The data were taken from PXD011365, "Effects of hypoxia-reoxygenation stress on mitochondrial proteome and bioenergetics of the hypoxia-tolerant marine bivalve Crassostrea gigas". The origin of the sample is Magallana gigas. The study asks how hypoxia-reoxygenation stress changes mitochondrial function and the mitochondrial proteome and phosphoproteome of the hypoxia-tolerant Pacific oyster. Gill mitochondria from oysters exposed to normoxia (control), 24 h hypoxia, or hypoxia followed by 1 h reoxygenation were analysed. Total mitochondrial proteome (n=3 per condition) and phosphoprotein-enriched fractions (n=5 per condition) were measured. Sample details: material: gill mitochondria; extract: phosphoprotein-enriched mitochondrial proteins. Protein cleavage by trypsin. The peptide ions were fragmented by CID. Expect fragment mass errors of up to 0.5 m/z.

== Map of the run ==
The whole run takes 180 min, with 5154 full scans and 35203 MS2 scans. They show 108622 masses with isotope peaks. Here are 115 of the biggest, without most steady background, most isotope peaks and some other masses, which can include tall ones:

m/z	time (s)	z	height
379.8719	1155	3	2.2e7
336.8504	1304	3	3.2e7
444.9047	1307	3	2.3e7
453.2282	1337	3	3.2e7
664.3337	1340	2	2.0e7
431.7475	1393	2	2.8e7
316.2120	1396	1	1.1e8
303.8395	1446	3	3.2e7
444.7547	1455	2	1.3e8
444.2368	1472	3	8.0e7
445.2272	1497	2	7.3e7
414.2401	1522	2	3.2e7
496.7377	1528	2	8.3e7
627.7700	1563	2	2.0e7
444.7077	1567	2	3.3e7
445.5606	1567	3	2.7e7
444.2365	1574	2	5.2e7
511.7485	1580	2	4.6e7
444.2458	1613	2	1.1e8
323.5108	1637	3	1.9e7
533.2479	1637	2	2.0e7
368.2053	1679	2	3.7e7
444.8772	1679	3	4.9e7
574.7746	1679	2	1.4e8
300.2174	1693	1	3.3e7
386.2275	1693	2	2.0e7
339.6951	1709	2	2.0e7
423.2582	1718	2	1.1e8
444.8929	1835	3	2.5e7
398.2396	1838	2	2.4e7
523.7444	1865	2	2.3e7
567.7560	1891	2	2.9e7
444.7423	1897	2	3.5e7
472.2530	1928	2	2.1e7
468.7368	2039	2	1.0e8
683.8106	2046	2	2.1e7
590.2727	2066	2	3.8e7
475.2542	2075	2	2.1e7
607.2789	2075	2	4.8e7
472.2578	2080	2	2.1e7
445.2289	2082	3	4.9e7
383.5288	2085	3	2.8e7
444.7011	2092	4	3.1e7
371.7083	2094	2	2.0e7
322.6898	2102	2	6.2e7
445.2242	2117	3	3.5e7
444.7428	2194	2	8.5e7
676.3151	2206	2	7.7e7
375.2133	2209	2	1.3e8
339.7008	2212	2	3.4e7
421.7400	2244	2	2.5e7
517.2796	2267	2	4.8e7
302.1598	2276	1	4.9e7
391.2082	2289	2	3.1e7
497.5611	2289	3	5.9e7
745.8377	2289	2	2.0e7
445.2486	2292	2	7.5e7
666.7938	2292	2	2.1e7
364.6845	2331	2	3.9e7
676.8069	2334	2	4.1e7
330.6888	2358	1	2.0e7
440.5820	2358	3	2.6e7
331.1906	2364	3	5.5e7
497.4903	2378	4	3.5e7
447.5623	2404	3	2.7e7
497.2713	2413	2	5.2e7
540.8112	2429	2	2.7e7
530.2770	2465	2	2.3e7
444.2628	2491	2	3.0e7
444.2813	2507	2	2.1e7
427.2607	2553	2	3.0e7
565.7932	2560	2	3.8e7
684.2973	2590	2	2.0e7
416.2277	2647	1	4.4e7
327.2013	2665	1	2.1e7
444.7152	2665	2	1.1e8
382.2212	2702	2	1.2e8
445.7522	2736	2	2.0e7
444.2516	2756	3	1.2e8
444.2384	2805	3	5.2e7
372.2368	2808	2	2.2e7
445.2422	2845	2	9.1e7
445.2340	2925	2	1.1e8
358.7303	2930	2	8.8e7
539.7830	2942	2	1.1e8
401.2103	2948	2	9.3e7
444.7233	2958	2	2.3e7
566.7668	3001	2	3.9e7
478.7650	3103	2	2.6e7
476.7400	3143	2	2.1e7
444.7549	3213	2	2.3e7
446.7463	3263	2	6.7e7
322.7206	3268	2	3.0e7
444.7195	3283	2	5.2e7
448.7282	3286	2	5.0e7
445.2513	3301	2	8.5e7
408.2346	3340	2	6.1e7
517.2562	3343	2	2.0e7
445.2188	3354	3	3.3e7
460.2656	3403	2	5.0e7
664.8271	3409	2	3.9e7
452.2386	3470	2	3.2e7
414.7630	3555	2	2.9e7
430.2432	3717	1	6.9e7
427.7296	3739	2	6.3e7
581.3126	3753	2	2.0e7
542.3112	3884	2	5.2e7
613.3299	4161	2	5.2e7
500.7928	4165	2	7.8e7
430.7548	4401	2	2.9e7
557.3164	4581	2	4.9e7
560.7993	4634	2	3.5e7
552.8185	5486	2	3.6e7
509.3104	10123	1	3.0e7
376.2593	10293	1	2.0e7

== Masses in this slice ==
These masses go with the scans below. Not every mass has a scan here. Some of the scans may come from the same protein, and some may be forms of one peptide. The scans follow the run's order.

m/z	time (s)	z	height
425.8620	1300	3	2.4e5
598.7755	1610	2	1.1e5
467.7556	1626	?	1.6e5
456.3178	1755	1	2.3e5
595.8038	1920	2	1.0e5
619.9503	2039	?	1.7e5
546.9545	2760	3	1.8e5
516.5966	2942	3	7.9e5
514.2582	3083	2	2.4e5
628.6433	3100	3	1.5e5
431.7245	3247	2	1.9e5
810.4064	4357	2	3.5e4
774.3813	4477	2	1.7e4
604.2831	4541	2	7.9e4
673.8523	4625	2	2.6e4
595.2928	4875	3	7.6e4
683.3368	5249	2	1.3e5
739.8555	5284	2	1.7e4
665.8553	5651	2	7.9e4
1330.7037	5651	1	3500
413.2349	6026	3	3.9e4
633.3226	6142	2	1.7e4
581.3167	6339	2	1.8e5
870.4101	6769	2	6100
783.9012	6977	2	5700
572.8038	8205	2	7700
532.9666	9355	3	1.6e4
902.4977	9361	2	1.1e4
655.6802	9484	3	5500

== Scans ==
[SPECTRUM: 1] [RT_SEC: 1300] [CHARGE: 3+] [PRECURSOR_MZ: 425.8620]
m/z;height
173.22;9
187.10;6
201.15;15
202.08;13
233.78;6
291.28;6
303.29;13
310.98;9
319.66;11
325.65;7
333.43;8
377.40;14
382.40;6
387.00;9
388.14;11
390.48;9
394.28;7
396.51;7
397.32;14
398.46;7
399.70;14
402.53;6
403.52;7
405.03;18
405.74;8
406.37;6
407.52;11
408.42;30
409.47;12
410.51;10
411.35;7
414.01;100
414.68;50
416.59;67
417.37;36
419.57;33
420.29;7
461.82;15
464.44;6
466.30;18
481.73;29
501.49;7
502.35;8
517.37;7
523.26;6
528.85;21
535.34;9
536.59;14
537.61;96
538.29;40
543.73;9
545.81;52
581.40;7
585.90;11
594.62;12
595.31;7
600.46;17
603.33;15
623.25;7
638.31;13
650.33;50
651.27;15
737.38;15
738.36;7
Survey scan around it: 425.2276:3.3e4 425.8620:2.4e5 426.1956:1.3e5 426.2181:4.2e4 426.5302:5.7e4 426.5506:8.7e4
Match: SNAHLN(deam)GDYQR (98%)
Interpreted peaks: [(303.29, "y2+"), (466.30, "y3+"), (233.78, "y3++"), (581.40, "y4+"), (291.28, "y4++"), (377.40, "y6++"), (502.35, "y8++"), (537.61, "y9++"), (523.26, "b5+"), (405.74, "b8++"), (319.66, "y5++ or b6++"), (638.31, "y5+ or b6+")]

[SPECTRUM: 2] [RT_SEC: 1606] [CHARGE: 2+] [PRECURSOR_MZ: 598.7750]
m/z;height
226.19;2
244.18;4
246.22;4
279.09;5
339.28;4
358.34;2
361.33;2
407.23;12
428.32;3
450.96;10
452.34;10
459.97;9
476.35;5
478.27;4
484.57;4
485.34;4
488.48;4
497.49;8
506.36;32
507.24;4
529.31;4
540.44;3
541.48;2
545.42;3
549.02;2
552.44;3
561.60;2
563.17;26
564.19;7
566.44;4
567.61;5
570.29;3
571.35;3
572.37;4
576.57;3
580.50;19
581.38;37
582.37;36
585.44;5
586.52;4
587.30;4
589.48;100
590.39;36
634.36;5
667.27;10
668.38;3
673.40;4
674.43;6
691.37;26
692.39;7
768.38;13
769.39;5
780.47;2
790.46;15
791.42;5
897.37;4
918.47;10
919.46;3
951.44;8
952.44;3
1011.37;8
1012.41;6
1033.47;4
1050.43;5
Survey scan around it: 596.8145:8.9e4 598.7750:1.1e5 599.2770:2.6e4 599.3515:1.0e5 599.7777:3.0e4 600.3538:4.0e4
Match: YDQVQSDDVK (99%)
Interpreted peaks: [(246.22, "y2+"), (361.33, "y3+"), (476.35, "y4+"), (563.17, "y5+"), (691.37, "y6+"), (790.46, "y7+"), (918.47, "y8+"), (459.97, "y8++"), (279.09, "b2+"), (407.23, "b3+"), (506.36, "b4+"), (634.36, "b5+"), (951.44, "b8+"), (1050.43, "b9+"), (545.42, "y5-H2O+"), (673.40, "y6-H2O+"), (674.43, "y6-NH3+"), (450.96, "y8-H2O++"), (478.27, "a4+"), (589.48, "parent-H2O++"), (507.24, "b4+ iso1"), (564.19, "y5+ iso1"), (692.39, "y6+ iso1"), (791.42, "y7+ iso1"), (919.46, "y8+ iso1"), (952.44, "b8+ iso1")]

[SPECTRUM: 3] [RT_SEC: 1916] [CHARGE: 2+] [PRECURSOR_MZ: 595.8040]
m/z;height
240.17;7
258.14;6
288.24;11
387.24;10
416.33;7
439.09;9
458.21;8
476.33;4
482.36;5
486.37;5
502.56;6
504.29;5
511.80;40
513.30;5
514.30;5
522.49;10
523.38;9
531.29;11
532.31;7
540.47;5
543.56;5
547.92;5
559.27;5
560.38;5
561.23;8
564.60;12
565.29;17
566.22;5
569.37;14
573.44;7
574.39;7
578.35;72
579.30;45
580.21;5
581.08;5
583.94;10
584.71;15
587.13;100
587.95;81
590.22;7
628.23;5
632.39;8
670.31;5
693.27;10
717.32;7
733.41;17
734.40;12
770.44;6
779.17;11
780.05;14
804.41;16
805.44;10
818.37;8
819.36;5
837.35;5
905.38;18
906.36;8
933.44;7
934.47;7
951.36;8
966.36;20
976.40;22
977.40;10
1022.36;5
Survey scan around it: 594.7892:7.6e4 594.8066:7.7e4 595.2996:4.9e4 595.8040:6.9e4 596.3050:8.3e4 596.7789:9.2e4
Match: (ac)-SQEATTDLKR (99%)
Interpreted peaks: [(416.33, "y3+"), (531.29, "y4+"), (632.39, "y5+"), (733.41, "y6+"), (804.41, "y7+"), (933.44, "y8+"), (258.14, "b2+"), (387.24, "b3+"), (458.21, "b4+"), (559.27, "b5+"), (513.30, "y4-H2O+"), (514.30, "y4-NH3+"), (522.49, "y9-H2O++"), (240.17, "b2-H2O+"), (587.13, "parent-H2O++"), (805.44, "y7+ iso1")]

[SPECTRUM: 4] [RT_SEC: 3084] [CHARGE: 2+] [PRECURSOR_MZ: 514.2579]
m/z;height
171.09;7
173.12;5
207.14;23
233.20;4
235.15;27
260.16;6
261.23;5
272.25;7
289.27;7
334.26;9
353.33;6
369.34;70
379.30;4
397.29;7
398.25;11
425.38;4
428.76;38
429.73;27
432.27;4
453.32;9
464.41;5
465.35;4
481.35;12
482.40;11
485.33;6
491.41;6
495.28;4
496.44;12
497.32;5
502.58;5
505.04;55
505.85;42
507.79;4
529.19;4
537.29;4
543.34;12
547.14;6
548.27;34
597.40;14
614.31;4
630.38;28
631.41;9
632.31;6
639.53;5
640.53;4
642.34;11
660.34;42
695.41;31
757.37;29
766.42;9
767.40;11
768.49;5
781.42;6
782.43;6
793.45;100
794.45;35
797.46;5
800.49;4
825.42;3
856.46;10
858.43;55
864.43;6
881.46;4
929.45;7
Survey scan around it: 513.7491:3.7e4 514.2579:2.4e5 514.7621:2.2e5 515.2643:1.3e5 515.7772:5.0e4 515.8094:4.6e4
Match: YAYSPDIAK (55%)
Interpreted peaks: [(543.34, "y5+"), (272.25, "y5++"), (630.38, "y6+"), (793.45, "y7+"), (397.29, "y7++"), (235.15, "b2+"), (398.25, "b3+"), (485.33, "b4+"), (881.46, "b8+"), (207.14, "a2+"), (782.43, "a7+"), (505.04, "parent-H2O++"), (631.41, "y6+ iso1"), (794.45, "y7+ iso1")]

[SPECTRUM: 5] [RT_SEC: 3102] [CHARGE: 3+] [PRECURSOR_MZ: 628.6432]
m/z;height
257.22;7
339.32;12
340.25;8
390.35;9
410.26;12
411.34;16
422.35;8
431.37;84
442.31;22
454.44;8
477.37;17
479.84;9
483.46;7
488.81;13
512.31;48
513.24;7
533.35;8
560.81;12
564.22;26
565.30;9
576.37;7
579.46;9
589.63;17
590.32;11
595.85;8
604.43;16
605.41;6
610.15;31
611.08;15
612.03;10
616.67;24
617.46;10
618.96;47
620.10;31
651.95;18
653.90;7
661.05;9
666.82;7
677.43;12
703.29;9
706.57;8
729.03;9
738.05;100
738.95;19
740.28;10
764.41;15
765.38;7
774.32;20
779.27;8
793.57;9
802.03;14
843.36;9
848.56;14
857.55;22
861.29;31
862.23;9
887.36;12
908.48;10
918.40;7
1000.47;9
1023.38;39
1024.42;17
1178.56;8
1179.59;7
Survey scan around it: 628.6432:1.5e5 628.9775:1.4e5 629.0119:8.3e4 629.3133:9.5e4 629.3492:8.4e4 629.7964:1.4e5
Match: VAQTHLEEDPSIC(pam)GSVK (70%)
Interpreted peaks: [(564.22, "y5+"), (677.43, "y6+"), (339.32, "y6++"), (764.41, "y7+"), (861.29, "y8+"), (431.37, "y8++"), (488.81, "y9++"), (793.57, "y14++"), (857.55, "y15++"), (779.27, "b7+"), (908.48, "b8+"), (1023.38, "b9+"), (512.31, "b9++"), (560.81, "b10++"), (604.43, "b11++"), (661.05, "b12++"), (422.35, "y8-H2O++"), (651.95, "b12-H2O++"), (390.35, "y4+ or b7++"), (565.30, "y5+ iso1"), (765.38, "y7+ iso1"), (862.23, "y8+ iso1"), (1024.42, "b9+ iso1")]

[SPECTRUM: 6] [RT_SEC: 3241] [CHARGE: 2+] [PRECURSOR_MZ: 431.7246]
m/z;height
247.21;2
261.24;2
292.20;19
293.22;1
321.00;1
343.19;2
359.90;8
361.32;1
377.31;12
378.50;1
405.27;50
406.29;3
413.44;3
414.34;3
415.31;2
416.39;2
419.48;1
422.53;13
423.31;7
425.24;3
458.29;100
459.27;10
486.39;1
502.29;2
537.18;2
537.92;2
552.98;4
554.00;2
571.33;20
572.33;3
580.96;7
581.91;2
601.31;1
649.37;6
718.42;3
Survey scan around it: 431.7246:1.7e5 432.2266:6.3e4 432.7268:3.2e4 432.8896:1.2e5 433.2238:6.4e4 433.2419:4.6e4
Match: SGFIPGER (99%)
Interpreted peaks: [(458.29, "y4+"), (571.33, "y5+"), (718.42, "y6+"), (359.90, "y6++"), (292.20, "b3+"), (405.27, "b4+"), (502.29, "b5+"), (343.19, "y3-H2O+"), (377.31, "a4+"), (422.53, "parent-H2O++"), (406.29, "b4+ iso1"), (459.27, "y4+ iso1"), (572.33, "y5+ iso1")]

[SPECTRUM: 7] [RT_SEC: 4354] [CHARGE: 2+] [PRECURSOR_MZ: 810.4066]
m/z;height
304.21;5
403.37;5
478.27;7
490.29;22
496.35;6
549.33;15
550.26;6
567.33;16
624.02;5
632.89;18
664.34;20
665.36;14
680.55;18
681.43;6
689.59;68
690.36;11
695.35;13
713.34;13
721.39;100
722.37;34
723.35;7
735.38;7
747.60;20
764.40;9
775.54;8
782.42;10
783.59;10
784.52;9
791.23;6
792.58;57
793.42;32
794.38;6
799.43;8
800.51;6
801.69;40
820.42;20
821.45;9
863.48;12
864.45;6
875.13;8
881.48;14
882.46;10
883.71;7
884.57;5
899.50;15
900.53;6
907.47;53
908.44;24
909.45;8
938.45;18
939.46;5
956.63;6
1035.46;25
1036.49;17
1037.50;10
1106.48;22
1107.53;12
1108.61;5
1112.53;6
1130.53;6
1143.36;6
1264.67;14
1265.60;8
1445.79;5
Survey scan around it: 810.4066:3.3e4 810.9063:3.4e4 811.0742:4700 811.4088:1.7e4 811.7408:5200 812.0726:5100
Match: EILGTAQSVGC(pam)SVER (90%)
Interpreted peaks: [(304.21, "y2+"), (403.37, "y3+"), (490.29, "y4+"), (664.34, "y5+"), (721.39, "y6+"), (820.42, "y7+"), (907.47, "y8+"), (1035.46, "y9+"), (1106.48, "y10+"), (1264.67, "y12+"), (632.89, "y12++"), (689.59, "y13++"), (713.34, "b7+"), (899.50, "b9+"), (956.63, "b10+"), (1130.53, "b11+"), (1445.79, "b14+"), (624.02, "y12-H2O++"), (680.55, "y13-H2O++"), (496.35, "b5-H2O+"), (567.33, "b6-H2O+"), (695.35, "b7-H2O+"), (782.42, "b8-H2O+"), (881.48, "b9-H2O+"), (938.45, "b10-H2O+"), (1112.53, "b11-H2O+"), (801.69, "parent-H2O++"), (722.37, "y6+ iso1"), (821.45, "y7+ iso1"), (900.53, "b9+ iso1"), (908.44, "y8+ iso1"), (1036.49, "y9+ iso1"), (1107.53, "y10+ iso1"), (1265.60, "y12+ iso1")]

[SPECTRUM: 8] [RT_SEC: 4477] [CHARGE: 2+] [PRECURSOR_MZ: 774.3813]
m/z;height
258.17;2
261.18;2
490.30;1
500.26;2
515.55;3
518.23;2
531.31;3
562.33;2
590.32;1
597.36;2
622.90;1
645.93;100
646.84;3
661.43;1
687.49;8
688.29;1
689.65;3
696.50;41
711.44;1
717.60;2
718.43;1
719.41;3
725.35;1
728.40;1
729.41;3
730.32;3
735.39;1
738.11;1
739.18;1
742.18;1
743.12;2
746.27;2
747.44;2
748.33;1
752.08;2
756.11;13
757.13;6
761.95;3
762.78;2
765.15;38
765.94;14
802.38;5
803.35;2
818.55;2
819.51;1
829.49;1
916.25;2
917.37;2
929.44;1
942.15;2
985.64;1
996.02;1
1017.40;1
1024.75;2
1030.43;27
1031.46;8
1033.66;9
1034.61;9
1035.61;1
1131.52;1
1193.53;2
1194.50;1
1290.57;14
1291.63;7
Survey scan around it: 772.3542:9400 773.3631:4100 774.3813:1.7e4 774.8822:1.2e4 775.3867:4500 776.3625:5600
Match: GVTPYPDVETDNLK (99%)
Interpreted peaks: [(719.41, "y6+"), (1030.43, "y9+"), (1290.57, "y11+"), (645.93, "y11++"), (696.50, "y12++"), (518.23, "b5+"), (730.32, "b7+"), (687.49, "y12-H2O++"), (765.15, "parent-H2O++"), (1031.46, "y9+ iso1"), (1291.63, "y11+ iso1")]

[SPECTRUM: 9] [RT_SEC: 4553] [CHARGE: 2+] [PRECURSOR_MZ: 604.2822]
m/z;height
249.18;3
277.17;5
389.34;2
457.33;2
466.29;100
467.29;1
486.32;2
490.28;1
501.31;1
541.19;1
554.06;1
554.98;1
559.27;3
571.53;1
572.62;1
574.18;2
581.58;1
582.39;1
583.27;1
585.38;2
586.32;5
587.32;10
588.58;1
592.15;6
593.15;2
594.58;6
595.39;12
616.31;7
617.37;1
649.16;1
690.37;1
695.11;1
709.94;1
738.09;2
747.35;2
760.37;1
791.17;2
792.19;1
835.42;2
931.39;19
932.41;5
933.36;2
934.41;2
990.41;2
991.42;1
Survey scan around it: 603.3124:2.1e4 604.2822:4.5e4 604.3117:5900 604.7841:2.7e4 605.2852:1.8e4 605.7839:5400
Match: FEPSMGPVMGR (90%)
Interpreted peaks: [(559.27, "y5+"), (616.31, "y6+"), (747.35, "y7+"), (931.39, "y9+"), (466.29, "y9++"), (277.17, "b2+"), (592.15, "b5+"), (457.33, "y9-H2O++"), (249.18, "a2+"), (595.39, "parent-H2O++"), (593.15, "b5+ iso1"), (617.37, "y6+ iso1"), (932.41, "y9+ iso1")]

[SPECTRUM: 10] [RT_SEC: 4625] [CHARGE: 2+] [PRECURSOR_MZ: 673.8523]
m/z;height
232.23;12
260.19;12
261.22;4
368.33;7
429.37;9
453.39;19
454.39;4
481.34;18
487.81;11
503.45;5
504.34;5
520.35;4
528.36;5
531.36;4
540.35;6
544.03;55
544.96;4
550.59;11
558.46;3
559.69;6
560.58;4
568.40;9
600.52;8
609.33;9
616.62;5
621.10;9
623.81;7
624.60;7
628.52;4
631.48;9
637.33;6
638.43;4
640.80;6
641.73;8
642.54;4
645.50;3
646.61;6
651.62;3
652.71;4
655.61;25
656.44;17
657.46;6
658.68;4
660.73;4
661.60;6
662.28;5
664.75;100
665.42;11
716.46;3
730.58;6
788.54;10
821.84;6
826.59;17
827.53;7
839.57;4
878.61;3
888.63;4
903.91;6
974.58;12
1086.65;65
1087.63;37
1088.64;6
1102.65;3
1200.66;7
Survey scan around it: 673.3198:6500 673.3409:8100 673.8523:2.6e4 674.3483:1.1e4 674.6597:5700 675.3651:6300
Match: (ac)-SVGSPM(ox)VGSLQVK (98%)
Interpreted peaks: [(631.48, "y6+"), (730.58, "y7+"), (974.58, "y9+"), (487.81, "y9++"), (531.36, "y10++"), (609.33, "y12++"), (716.46, "b7+"), (664.75, "parent-H2O++")]

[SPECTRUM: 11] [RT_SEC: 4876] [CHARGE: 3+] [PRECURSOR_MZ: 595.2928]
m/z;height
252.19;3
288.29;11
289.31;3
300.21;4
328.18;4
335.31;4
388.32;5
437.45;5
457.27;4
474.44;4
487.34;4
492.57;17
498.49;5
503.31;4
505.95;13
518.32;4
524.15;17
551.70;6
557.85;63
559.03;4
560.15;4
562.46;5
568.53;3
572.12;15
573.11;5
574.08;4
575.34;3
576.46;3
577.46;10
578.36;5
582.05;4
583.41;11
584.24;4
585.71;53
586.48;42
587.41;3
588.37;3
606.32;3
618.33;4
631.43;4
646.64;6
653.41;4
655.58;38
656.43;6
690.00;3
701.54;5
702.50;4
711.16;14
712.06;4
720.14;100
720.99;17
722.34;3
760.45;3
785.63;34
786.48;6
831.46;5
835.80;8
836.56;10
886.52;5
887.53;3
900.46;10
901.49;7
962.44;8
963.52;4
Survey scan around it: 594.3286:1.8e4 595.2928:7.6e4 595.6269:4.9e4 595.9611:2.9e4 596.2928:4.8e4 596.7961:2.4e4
Match: (ac)-ATMEEGLHLEKDVNR (99%)
Interpreted peaks: [(503.31, "y4+"), (631.43, "y5+"), (760.45, "y6+"), (505.95, "y8++"), (562.46, "y9++"), (655.58, "y11++"), (720.14, "y12++"), (785.63, "y13++"), (524.15, "y13+++"), (835.80, "y14++"), (557.85, "y14+++"), (577.46, "b10++")]

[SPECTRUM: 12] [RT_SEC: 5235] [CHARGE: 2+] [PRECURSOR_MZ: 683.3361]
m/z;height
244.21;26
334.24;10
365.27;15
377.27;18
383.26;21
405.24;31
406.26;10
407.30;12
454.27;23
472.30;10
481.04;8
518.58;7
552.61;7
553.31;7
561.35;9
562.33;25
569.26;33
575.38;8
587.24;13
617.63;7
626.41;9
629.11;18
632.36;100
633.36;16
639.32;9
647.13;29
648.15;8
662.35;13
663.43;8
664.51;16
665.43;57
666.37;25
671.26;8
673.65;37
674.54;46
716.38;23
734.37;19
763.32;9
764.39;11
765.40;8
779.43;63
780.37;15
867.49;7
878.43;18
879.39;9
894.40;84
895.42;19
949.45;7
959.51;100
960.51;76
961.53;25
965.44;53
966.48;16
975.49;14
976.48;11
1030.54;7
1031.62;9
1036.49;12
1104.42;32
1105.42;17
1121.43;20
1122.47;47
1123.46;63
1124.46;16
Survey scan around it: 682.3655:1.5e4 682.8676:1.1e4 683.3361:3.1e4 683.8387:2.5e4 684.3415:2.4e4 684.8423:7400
Match: EISAADFPQYPK (99%)
Interpreted peaks: [(244.21, "y2+"), (407.30, "y3+"), (632.36, "y5+"), (779.43, "y6+"), (894.40, "y7+"), (965.44, "y8+"), (1036.49, "y9+"), (1123.46, "y10+"), (562.33, "y10++"), (472.30, "b5+"), (587.24, "b6+"), (734.37, "b7+"), (959.51, "b9+"), (1122.47, "b10+"), (553.31, "y10-H2O++"), (383.26, "b4-H2O+"), (454.27, "b5-H2O+"), (569.26, "b6-H2O+"), (716.38, "b7-H2O+"), (1104.42, "b10-H2O+"), (674.54, "parent-H2O++"), (633.36, "y5+ iso1"), (780.37, "y6+ iso1"), (895.42, "y7+ iso1"), (960.51, "b9+ iso1"), (966.48, "y8+ iso1"), (1105.42, "b10-H2O+ iso1"), (1124.46, "y10+ iso1")]

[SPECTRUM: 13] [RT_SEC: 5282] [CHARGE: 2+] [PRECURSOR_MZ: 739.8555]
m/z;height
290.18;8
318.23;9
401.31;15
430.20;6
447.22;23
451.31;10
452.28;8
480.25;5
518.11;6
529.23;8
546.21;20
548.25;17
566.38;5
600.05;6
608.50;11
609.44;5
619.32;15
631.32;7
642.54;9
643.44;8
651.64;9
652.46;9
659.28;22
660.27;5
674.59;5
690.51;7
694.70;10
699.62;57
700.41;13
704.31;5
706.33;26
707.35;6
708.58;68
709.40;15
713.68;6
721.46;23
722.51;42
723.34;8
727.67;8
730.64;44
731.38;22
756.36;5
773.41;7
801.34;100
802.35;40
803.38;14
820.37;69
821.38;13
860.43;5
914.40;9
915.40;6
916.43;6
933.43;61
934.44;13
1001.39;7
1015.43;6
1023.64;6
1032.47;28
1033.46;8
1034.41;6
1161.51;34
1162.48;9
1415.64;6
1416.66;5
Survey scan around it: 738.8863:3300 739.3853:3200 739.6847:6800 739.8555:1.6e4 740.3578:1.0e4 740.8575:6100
Match: WMEVINSATNSAR (99%)
Interpreted peaks: [(548.25, "y5+"), (619.32, "y6+"), (706.33, "y7+"), (820.37, "y8+"), (933.43, "y9+"), (1161.51, "y11+"), (318.23, "b2+"), (546.21, "b4+"), (659.28, "b5+"), (773.41, "b6+"), (860.43, "b7+"), (430.20, "y4-NH3+"), (916.43, "y9-NH3+"), (529.23, "b4-NH3+"), (756.36, "b6-NH3+"), (914.40, "b8-NH3+"), (290.18, "a2+"), (631.32, "a5+"), (447.22, "y4+ or b3+"), (1032.47, "y10+ or b9+"), (730.64, "parent-H2O++"), (660.27, "b5+ iso1"), (707.35, "y7+ iso1"), (821.38, "y8+ iso1"), (934.44, "y9+ iso1"), (1162.48, "y11+ iso1")]

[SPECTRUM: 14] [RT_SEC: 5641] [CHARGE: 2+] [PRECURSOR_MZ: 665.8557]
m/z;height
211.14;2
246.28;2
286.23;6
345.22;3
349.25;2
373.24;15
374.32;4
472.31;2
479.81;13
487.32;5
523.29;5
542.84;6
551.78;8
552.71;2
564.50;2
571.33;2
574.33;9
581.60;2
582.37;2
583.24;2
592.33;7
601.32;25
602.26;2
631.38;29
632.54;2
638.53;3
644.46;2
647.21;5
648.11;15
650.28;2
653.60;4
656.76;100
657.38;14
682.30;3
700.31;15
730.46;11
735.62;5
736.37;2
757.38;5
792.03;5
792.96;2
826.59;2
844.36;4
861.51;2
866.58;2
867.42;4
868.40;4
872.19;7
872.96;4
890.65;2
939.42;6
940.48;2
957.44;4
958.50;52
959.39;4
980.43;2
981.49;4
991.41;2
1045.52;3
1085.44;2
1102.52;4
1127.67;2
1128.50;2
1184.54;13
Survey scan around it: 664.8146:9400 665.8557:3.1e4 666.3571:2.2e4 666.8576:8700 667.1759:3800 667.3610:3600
Relative to scan 10, the neutral mass is about 15.99 Da lighter. Recurring here: that scan's y6+ and y7+. Shifted by that mass, divided by the ion's charge: that scan's b7+ to 700.31, y9+ to 958.50, y9++ to 479.81, y10++ to 523.29.
Match: (ac)-SVGSPMVGSLQVK (99%)
Interpreted peaks: [(246.28, "y2+"), (487.32, "y4+"), (574.33, "y5+"), (631.38, "y6+"), (730.46, "y7+"), (861.51, "y8+"), (958.50, "y9+"), (479.81, "y9++"), (1045.52, "y10+"), (523.29, "y10++"), (1102.52, "y11+"), (551.78, "y11++"), (286.23, "b3+"), (373.24, "b4+"), (601.32, "b6+"), (700.31, "b7+"), (757.38, "b8+"), (844.36, "b9+"), (957.44, "b10+"), (1184.54, "b12+"), (211.14, "b2-H2O+"), (583.24, "b6-H2O+"), (682.30, "b7-H2O+"), (939.42, "b10-H2O+"), (345.22, "a4+"), (656.76, "parent-H2O++"), (602.26, "b6+ iso1"), (632.54, "y6+ iso1"), (959.39, "y9+ iso1")]

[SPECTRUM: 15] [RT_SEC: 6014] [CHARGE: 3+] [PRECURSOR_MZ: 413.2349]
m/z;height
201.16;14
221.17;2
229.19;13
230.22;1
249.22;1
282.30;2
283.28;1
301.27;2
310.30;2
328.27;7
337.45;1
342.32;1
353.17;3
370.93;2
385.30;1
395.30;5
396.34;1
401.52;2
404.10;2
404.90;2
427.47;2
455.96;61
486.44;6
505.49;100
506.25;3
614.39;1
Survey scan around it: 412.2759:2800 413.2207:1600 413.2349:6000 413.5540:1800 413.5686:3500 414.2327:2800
Match: DLVGIDTLVHR (90%)
Interpreted peaks: [(455.96, "y8++"), (505.49, "y9++"), (229.19, "b2+"), (328.27, "b3+"), (310.30, "b3-H2O+"), (201.16, "a2+")]

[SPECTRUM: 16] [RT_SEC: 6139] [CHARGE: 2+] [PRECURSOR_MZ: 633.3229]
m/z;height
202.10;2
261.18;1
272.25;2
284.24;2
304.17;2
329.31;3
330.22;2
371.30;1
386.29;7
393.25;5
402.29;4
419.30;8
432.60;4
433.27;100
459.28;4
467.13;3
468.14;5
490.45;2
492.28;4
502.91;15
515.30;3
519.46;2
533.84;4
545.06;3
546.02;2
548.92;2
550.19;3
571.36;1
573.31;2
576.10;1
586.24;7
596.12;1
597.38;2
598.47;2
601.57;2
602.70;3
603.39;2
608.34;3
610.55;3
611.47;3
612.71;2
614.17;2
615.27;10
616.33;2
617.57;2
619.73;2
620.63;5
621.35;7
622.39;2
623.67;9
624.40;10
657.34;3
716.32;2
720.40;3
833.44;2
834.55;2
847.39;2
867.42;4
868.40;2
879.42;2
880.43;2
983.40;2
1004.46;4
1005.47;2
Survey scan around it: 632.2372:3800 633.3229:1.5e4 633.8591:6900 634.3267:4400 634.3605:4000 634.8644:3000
Match: IGDIM(ox)VAMFPR (90%)
Interpreted peaks: [(419.30, "y3+"), (550.19, "y4+"), (621.35, "y5+"), (720.40, "y6+"), (867.42, "y7+"), (402.29, "y3-NH3+"), (624.40, "parent-H2O++"), (622.39, "y5+ iso1"), (868.40, "y7+ iso1")]

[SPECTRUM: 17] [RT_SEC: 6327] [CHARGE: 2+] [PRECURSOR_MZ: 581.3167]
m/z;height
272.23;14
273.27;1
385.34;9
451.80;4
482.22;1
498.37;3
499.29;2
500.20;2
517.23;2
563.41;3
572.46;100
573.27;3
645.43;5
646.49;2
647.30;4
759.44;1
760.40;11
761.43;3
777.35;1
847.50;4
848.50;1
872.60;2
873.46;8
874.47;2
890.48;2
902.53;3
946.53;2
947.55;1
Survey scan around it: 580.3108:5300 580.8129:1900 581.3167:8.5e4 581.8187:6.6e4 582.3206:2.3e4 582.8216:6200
Match: QSVSDFLIPR (99%)
Interpreted peaks: [(272.23, "y2+"), (385.34, "y3+"), (498.37, "y4+"), (645.43, "y5+"), (847.50, "y7+"), (517.23, "b5+"), (777.35, "b7+"), (890.48, "b8+"), (647.30, "b6-NH3+"), (873.46, "b8-NH3+"), (760.40, "y6+ or b7-NH3+"), (572.46, "parent-H2O++"), (646.49, "y5+ iso1"), (848.50, "y7+ iso1"), (874.47, "b8-NH3+ iso1")]

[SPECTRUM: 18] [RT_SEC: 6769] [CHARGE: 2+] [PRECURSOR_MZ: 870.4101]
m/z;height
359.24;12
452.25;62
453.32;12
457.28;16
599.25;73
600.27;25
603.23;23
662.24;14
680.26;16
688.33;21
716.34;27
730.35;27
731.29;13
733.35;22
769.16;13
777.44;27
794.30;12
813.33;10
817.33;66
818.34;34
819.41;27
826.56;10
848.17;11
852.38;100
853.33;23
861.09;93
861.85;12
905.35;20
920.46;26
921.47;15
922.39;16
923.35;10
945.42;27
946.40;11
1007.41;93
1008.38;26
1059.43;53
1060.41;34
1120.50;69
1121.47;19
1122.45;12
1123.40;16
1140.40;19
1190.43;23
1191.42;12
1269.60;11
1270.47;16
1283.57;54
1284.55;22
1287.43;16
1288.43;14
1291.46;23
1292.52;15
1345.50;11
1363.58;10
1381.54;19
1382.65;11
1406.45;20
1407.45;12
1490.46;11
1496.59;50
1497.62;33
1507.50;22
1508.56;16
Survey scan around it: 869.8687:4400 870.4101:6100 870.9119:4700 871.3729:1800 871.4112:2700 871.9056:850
Match: GGDNLYLSTMDTIDPK (99%)
Interpreted peaks: [(359.24, "y3+"), (688.33, "y6+"), (920.46, "y8+"), (1007.41, "y9+"), (1120.50, "y10+"), (1283.57, "y11+"), (813.33, "y14++"), (457.28, "b5+"), (733.35, "b7+"), (1381.54, "b13+"), (1496.59, "b14+"), (603.23, "b6-NH3+"), (716.34, "b7-NH3+"), (1363.58, "b13-H2O+"), (861.09, "parent-H2O++"), (1008.38, "y9+ iso1"), (1121.47, "y10+ iso1"), (1284.55, "y11+ iso1"), (1382.65, "b13+ iso1"), (1497.62, "b14+ iso1")]

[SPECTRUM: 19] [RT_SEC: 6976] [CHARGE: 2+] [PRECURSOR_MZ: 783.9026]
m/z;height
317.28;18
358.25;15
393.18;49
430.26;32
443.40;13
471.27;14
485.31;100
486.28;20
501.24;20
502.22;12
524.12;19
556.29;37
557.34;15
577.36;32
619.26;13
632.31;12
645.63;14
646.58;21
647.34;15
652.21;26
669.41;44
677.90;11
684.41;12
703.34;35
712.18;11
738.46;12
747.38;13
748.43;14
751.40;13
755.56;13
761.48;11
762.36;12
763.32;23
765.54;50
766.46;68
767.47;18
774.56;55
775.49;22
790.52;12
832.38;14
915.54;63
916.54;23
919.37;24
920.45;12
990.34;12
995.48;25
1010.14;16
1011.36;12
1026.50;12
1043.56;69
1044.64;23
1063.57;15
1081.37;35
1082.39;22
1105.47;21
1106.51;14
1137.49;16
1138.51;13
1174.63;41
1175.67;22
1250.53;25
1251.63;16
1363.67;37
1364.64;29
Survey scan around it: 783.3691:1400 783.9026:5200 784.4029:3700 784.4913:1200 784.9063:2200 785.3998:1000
Match: NDYMQQPIFIIGK (99%)
Interpreted peaks: [(317.28, "y3+"), (430.26, "y4+"), (577.36, "y5+"), (915.54, "y8+"), (1043.56, "y9+"), (1174.63, "y10+"), (669.41, "y11++"), (393.18, "b3+"), (524.12, "b4+"), (652.21, "b5+"), (990.34, "b8+"), (1137.49, "b9+"), (1250.53, "b10+"), (1363.67, "b11+"), (763.32, "b6-NH3+"), (774.56, "parent-H2O++"), (916.54, "y8+ iso1"), (1044.64, "y9+ iso1"), (1138.51, "b9+ iso1"), (1175.67, "y10+ iso1"), (1251.63, "b10+ iso1"), (1364.64, "b11+ iso1")]

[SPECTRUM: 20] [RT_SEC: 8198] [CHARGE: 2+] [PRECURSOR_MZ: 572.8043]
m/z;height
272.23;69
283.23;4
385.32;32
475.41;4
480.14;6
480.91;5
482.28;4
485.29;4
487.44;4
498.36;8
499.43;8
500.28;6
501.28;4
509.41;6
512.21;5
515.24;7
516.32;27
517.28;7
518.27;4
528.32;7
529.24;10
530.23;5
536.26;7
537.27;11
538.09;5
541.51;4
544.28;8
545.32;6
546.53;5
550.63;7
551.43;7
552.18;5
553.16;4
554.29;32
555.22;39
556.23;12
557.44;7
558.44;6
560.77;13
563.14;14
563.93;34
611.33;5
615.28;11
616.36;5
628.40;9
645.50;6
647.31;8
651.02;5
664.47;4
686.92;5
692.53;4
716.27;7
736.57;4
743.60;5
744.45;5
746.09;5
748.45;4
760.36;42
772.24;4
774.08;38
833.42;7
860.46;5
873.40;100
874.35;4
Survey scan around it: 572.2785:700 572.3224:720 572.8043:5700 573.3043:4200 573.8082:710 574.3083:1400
Against scan 17, this peptide measures about 17.02 Da lighter. Recurring here: scan 17's y2+, y3+, y4+ and y5+. Shifted by that mass: that scan's b8+ to 873.40.
Match: (pyro)-QSVSDFLIPR (99%)
Interpreted peaks: [(272.23, "y2+"), (385.32, "y3+"), (498.36, "y4+"), (645.50, "y5+"), (647.31, "b6+"), (873.40, "b8+"), (628.40, "y5-NH3+"), (482.28, "b5-H2O+"), (760.36, "y6+ or b7+"), (563.93, "parent-H2O++"), (874.35, "b8+ iso1")]

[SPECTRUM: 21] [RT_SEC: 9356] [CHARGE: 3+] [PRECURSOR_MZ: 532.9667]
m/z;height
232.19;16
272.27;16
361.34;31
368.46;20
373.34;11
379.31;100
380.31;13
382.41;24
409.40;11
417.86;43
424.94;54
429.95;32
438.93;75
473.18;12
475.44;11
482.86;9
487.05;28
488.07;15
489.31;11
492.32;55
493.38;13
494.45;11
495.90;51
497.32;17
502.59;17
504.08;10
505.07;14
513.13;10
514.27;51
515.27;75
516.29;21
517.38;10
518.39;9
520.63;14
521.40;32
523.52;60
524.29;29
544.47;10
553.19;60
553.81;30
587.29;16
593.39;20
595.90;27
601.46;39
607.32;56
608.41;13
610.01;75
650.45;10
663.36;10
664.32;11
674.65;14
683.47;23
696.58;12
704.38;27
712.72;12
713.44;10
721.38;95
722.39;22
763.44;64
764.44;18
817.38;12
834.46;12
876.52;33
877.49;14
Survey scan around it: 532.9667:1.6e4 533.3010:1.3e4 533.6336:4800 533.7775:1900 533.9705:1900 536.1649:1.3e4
Match: TAAHLVGLLNDLFGR (99%)
Interpreted peaks: [(232.19, "y2+"), (379.31, "y3+"), (492.32, "y4+"), (607.32, "y5+"), (721.38, "y6+"), (834.46, "y7+"), (417.86, "y7++"), (593.39, "b6+"), (650.45, "b7+"), (763.44, "b8+"), (382.41, "b8++"), (876.52, "b9+"), (438.93, "b9++"), (495.90, "b10++"), (553.19, "b11++"), (610.01, "b12++"), (683.47, "b13++"), (373.34, "b8-H2O++"), (429.95, "b9-H2O++"), (361.34, "y6++ or y3-H2O+"), (380.31, "y3+ iso1"), (493.38, "y4+ iso1"), (608.41, "y5+ iso1"), (722.39, "y6+ iso1"), (764.44, "b8+ iso1"), (877.49, "b9+ iso1")]

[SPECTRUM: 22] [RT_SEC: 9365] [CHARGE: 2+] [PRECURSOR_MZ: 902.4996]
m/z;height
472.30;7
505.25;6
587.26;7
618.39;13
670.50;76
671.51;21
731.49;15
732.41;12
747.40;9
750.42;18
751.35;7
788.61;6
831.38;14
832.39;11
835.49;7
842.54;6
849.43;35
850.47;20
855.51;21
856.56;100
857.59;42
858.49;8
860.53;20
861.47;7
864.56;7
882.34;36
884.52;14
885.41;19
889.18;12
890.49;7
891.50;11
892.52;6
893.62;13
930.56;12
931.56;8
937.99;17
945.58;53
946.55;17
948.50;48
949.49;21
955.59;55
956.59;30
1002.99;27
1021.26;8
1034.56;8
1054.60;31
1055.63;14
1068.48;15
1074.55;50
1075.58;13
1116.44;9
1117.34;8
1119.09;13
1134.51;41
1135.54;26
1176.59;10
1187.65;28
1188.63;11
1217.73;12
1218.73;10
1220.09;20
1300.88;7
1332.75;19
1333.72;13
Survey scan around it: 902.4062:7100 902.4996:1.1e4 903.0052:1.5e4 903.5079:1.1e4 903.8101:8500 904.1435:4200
Match: SGDVIDYVVWPSLLLK (90%)
Interpreted peaks: [(670.50, "y6+"), (856.56, "y7+"), (955.59, "y8+"), (1054.60, "y9+"), (1217.73, "y10+"), (1332.75, "y11+"), (472.30, "b5+"), (587.26, "b6+"), (750.42, "b7+"), (849.43, "b8+"), (948.50, "b9+"), (1134.51, "b10+"), (831.38, "b8-H2O+"), (930.56, "b9-H2O+"), (893.62, "parent-H2O++"), (671.51, "y6+ iso1"), (751.35, "b7+ iso1"), (850.47, "b8+ iso1"), (857.59, "y7+ iso1"), (931.56, "b9-H2O+ iso1"), (949.49, "b9+ iso1"), (956.59, "y8+ iso1"), (1055.63, "y9+ iso1"), (1135.54, "b10+ iso1"), (1218.73, "y10+ iso1"), (1333.72, "y11+ iso1")]

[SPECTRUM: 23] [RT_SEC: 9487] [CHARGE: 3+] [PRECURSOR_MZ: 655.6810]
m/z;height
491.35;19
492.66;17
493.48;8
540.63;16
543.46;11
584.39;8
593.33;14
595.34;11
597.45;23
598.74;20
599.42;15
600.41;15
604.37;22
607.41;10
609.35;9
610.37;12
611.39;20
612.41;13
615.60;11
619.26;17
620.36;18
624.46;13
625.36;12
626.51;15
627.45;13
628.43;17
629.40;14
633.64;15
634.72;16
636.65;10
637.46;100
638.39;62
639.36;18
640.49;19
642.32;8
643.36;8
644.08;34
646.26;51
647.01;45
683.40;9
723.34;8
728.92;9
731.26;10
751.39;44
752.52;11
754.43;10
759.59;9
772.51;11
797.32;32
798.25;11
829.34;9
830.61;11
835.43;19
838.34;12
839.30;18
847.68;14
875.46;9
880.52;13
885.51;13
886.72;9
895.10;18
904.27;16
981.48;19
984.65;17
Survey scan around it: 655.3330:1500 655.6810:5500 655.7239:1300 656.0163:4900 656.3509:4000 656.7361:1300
Match: SALSQITALVTEFNDSIR (99%)
Interpreted peaks: [(604.37, "y5+"), (751.39, "y6+"), (880.52, "y7+"), (981.48, "y8+"), (597.45, "y10++"), (847.68, "y15++"), (904.27, "y16++"), (600.41, "b6+"), (772.51, "b8+"), (885.51, "b9+"), (984.65, "b10+"), (543.46, "b11++"), (683.40, "y12++ or b7-H2O+"), (752.52, "y6+ iso1")]

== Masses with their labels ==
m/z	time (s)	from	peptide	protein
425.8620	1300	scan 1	SNAHLN(deam)GDYQR	FERM, RhoGEF and pleckstrin domain-containing protein 2 (A0A8W8IER1)
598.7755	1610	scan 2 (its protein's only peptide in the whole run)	YDQVQSDDVK	Mitochondria-eating protein C-terminal domain-containing protein (A0A8W8KQZ7) (rests on one peptide)
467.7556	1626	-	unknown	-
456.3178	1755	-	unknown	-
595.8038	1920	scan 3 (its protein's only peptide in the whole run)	(ac)-SQEATTDLKR	Armadillo-like helical domain-containing protein (A0A8W8IKQ1) (rests on one peptide)
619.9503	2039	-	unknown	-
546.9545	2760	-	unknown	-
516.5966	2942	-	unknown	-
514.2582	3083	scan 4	YAYSPDIAK (uncertain)	Arrestin C-terminal-like domain-containing protein (A0A8W8N823), if the peptide is right
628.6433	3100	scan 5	VAQTHLEEDPSIC(pam)GSVK (uncertain)	Ubiquinone biosynthesis O-methyltransferase, mitochondrial (A0A8W8JA11), if the peptide is right
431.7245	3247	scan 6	SGFIPGER	Arrestin C-terminal-like domain-containing protein (A0A8W8N823)
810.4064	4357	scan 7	EILGTAQSVGC(pam)SVER	Large ribosomal subunit protein uL11 (K1Q2L2)
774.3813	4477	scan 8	GVTPYPDVETDNLK	Hepatocyte growth factor receptor (A0A8W8LLR9)
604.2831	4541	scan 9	FEPSMGPVMGR	Hepatocyte growth factor receptor (A0A8W8LLR9)
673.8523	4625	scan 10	(ac)-SVGSPM(ox)VGSLQVK	Catenin alpha-2 (K1QV87)
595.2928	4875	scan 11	(ac)-ATMEEGLHLEKDVNR	Protein lin-7 homolog (K1PTW4)
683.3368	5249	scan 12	EISAADFPQYPK	Cytochrome c oxidase subunit 5B, mitochondrial (K1PZT2)
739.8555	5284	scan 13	WMEVINSATNSAR	FERM, RhoGEF and pleckstrin domain-containing protein 2 (A0A8W8IER1)
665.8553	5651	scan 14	(ac)-SVGSPMVGSLQVK	Catenin alpha-2 (K1QV87)
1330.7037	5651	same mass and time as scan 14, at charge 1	(ac)-SVGSPMVGSLQVK	Catenin alpha-2 (K1QV87)
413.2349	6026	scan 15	DLVGIDTLVHR	FERM, RhoGEF and pleckstrin domain-containing protein 2 (A0A8W8IER1)
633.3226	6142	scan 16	IGDIM(ox)VAMFPR	FERM, RhoGEF and pleckstrin domain-containing protein 2 (A0A8W8IER1)
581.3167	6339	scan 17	QSVSDFLIPR	Hepatocyte growth factor receptor (A0A8W8LLR9)
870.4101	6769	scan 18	GGDNLYLSTMDTIDPK	Adenylate cyclase type 9 (A0A8W8LAS6)
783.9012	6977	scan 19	NDYMQQPIFIIGK	Adenylate cyclase type 9 (A0A8W8LAS6)
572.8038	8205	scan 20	(pyro)-QSVSDFLIPR	Hepatocyte growth factor receptor (A0A8W8LLR9)
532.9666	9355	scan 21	TAAHLVGLLNDLFGR	Adenylate cyclase type 9 (A0A8W8LAS6)
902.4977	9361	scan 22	SGDVIDYVVWPSLLLK	Mitochondria-eating protein (A0A8W8KU60)
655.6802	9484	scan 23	SALSQITALVTEFNDSIR	FERM, RhoGEF and pleckstrin domain-containing protein 2 (A0A8W8IER1)

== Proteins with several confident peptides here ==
- Scans 1, 13, 15, 16 and 23: 5 peptides of FERM, RhoGEF and pleckstrin domain-containing protein 2 (A0A8W8IER1, Magallana gigas). These scans cover residues 269-290, 373-390, 404-414 and 671-683 of its 699 residues.
- Scans 8, 9, 17 and 20: 3 peptides of Hepatocyte growth factor receptor (A0A8W8LLR9, Magallana gigas). These scans cover residues 788-798, 1259-1268 and 1480-1493 of its 1570 residues.
- Scans 18, 19 and 21: 3 peptides of Adenylate cyclase type 9 (A0A8W8LAS6, Magallana gigas). These scans cover residues 9-24, 187-199 and 323-337 of its 1130 residues.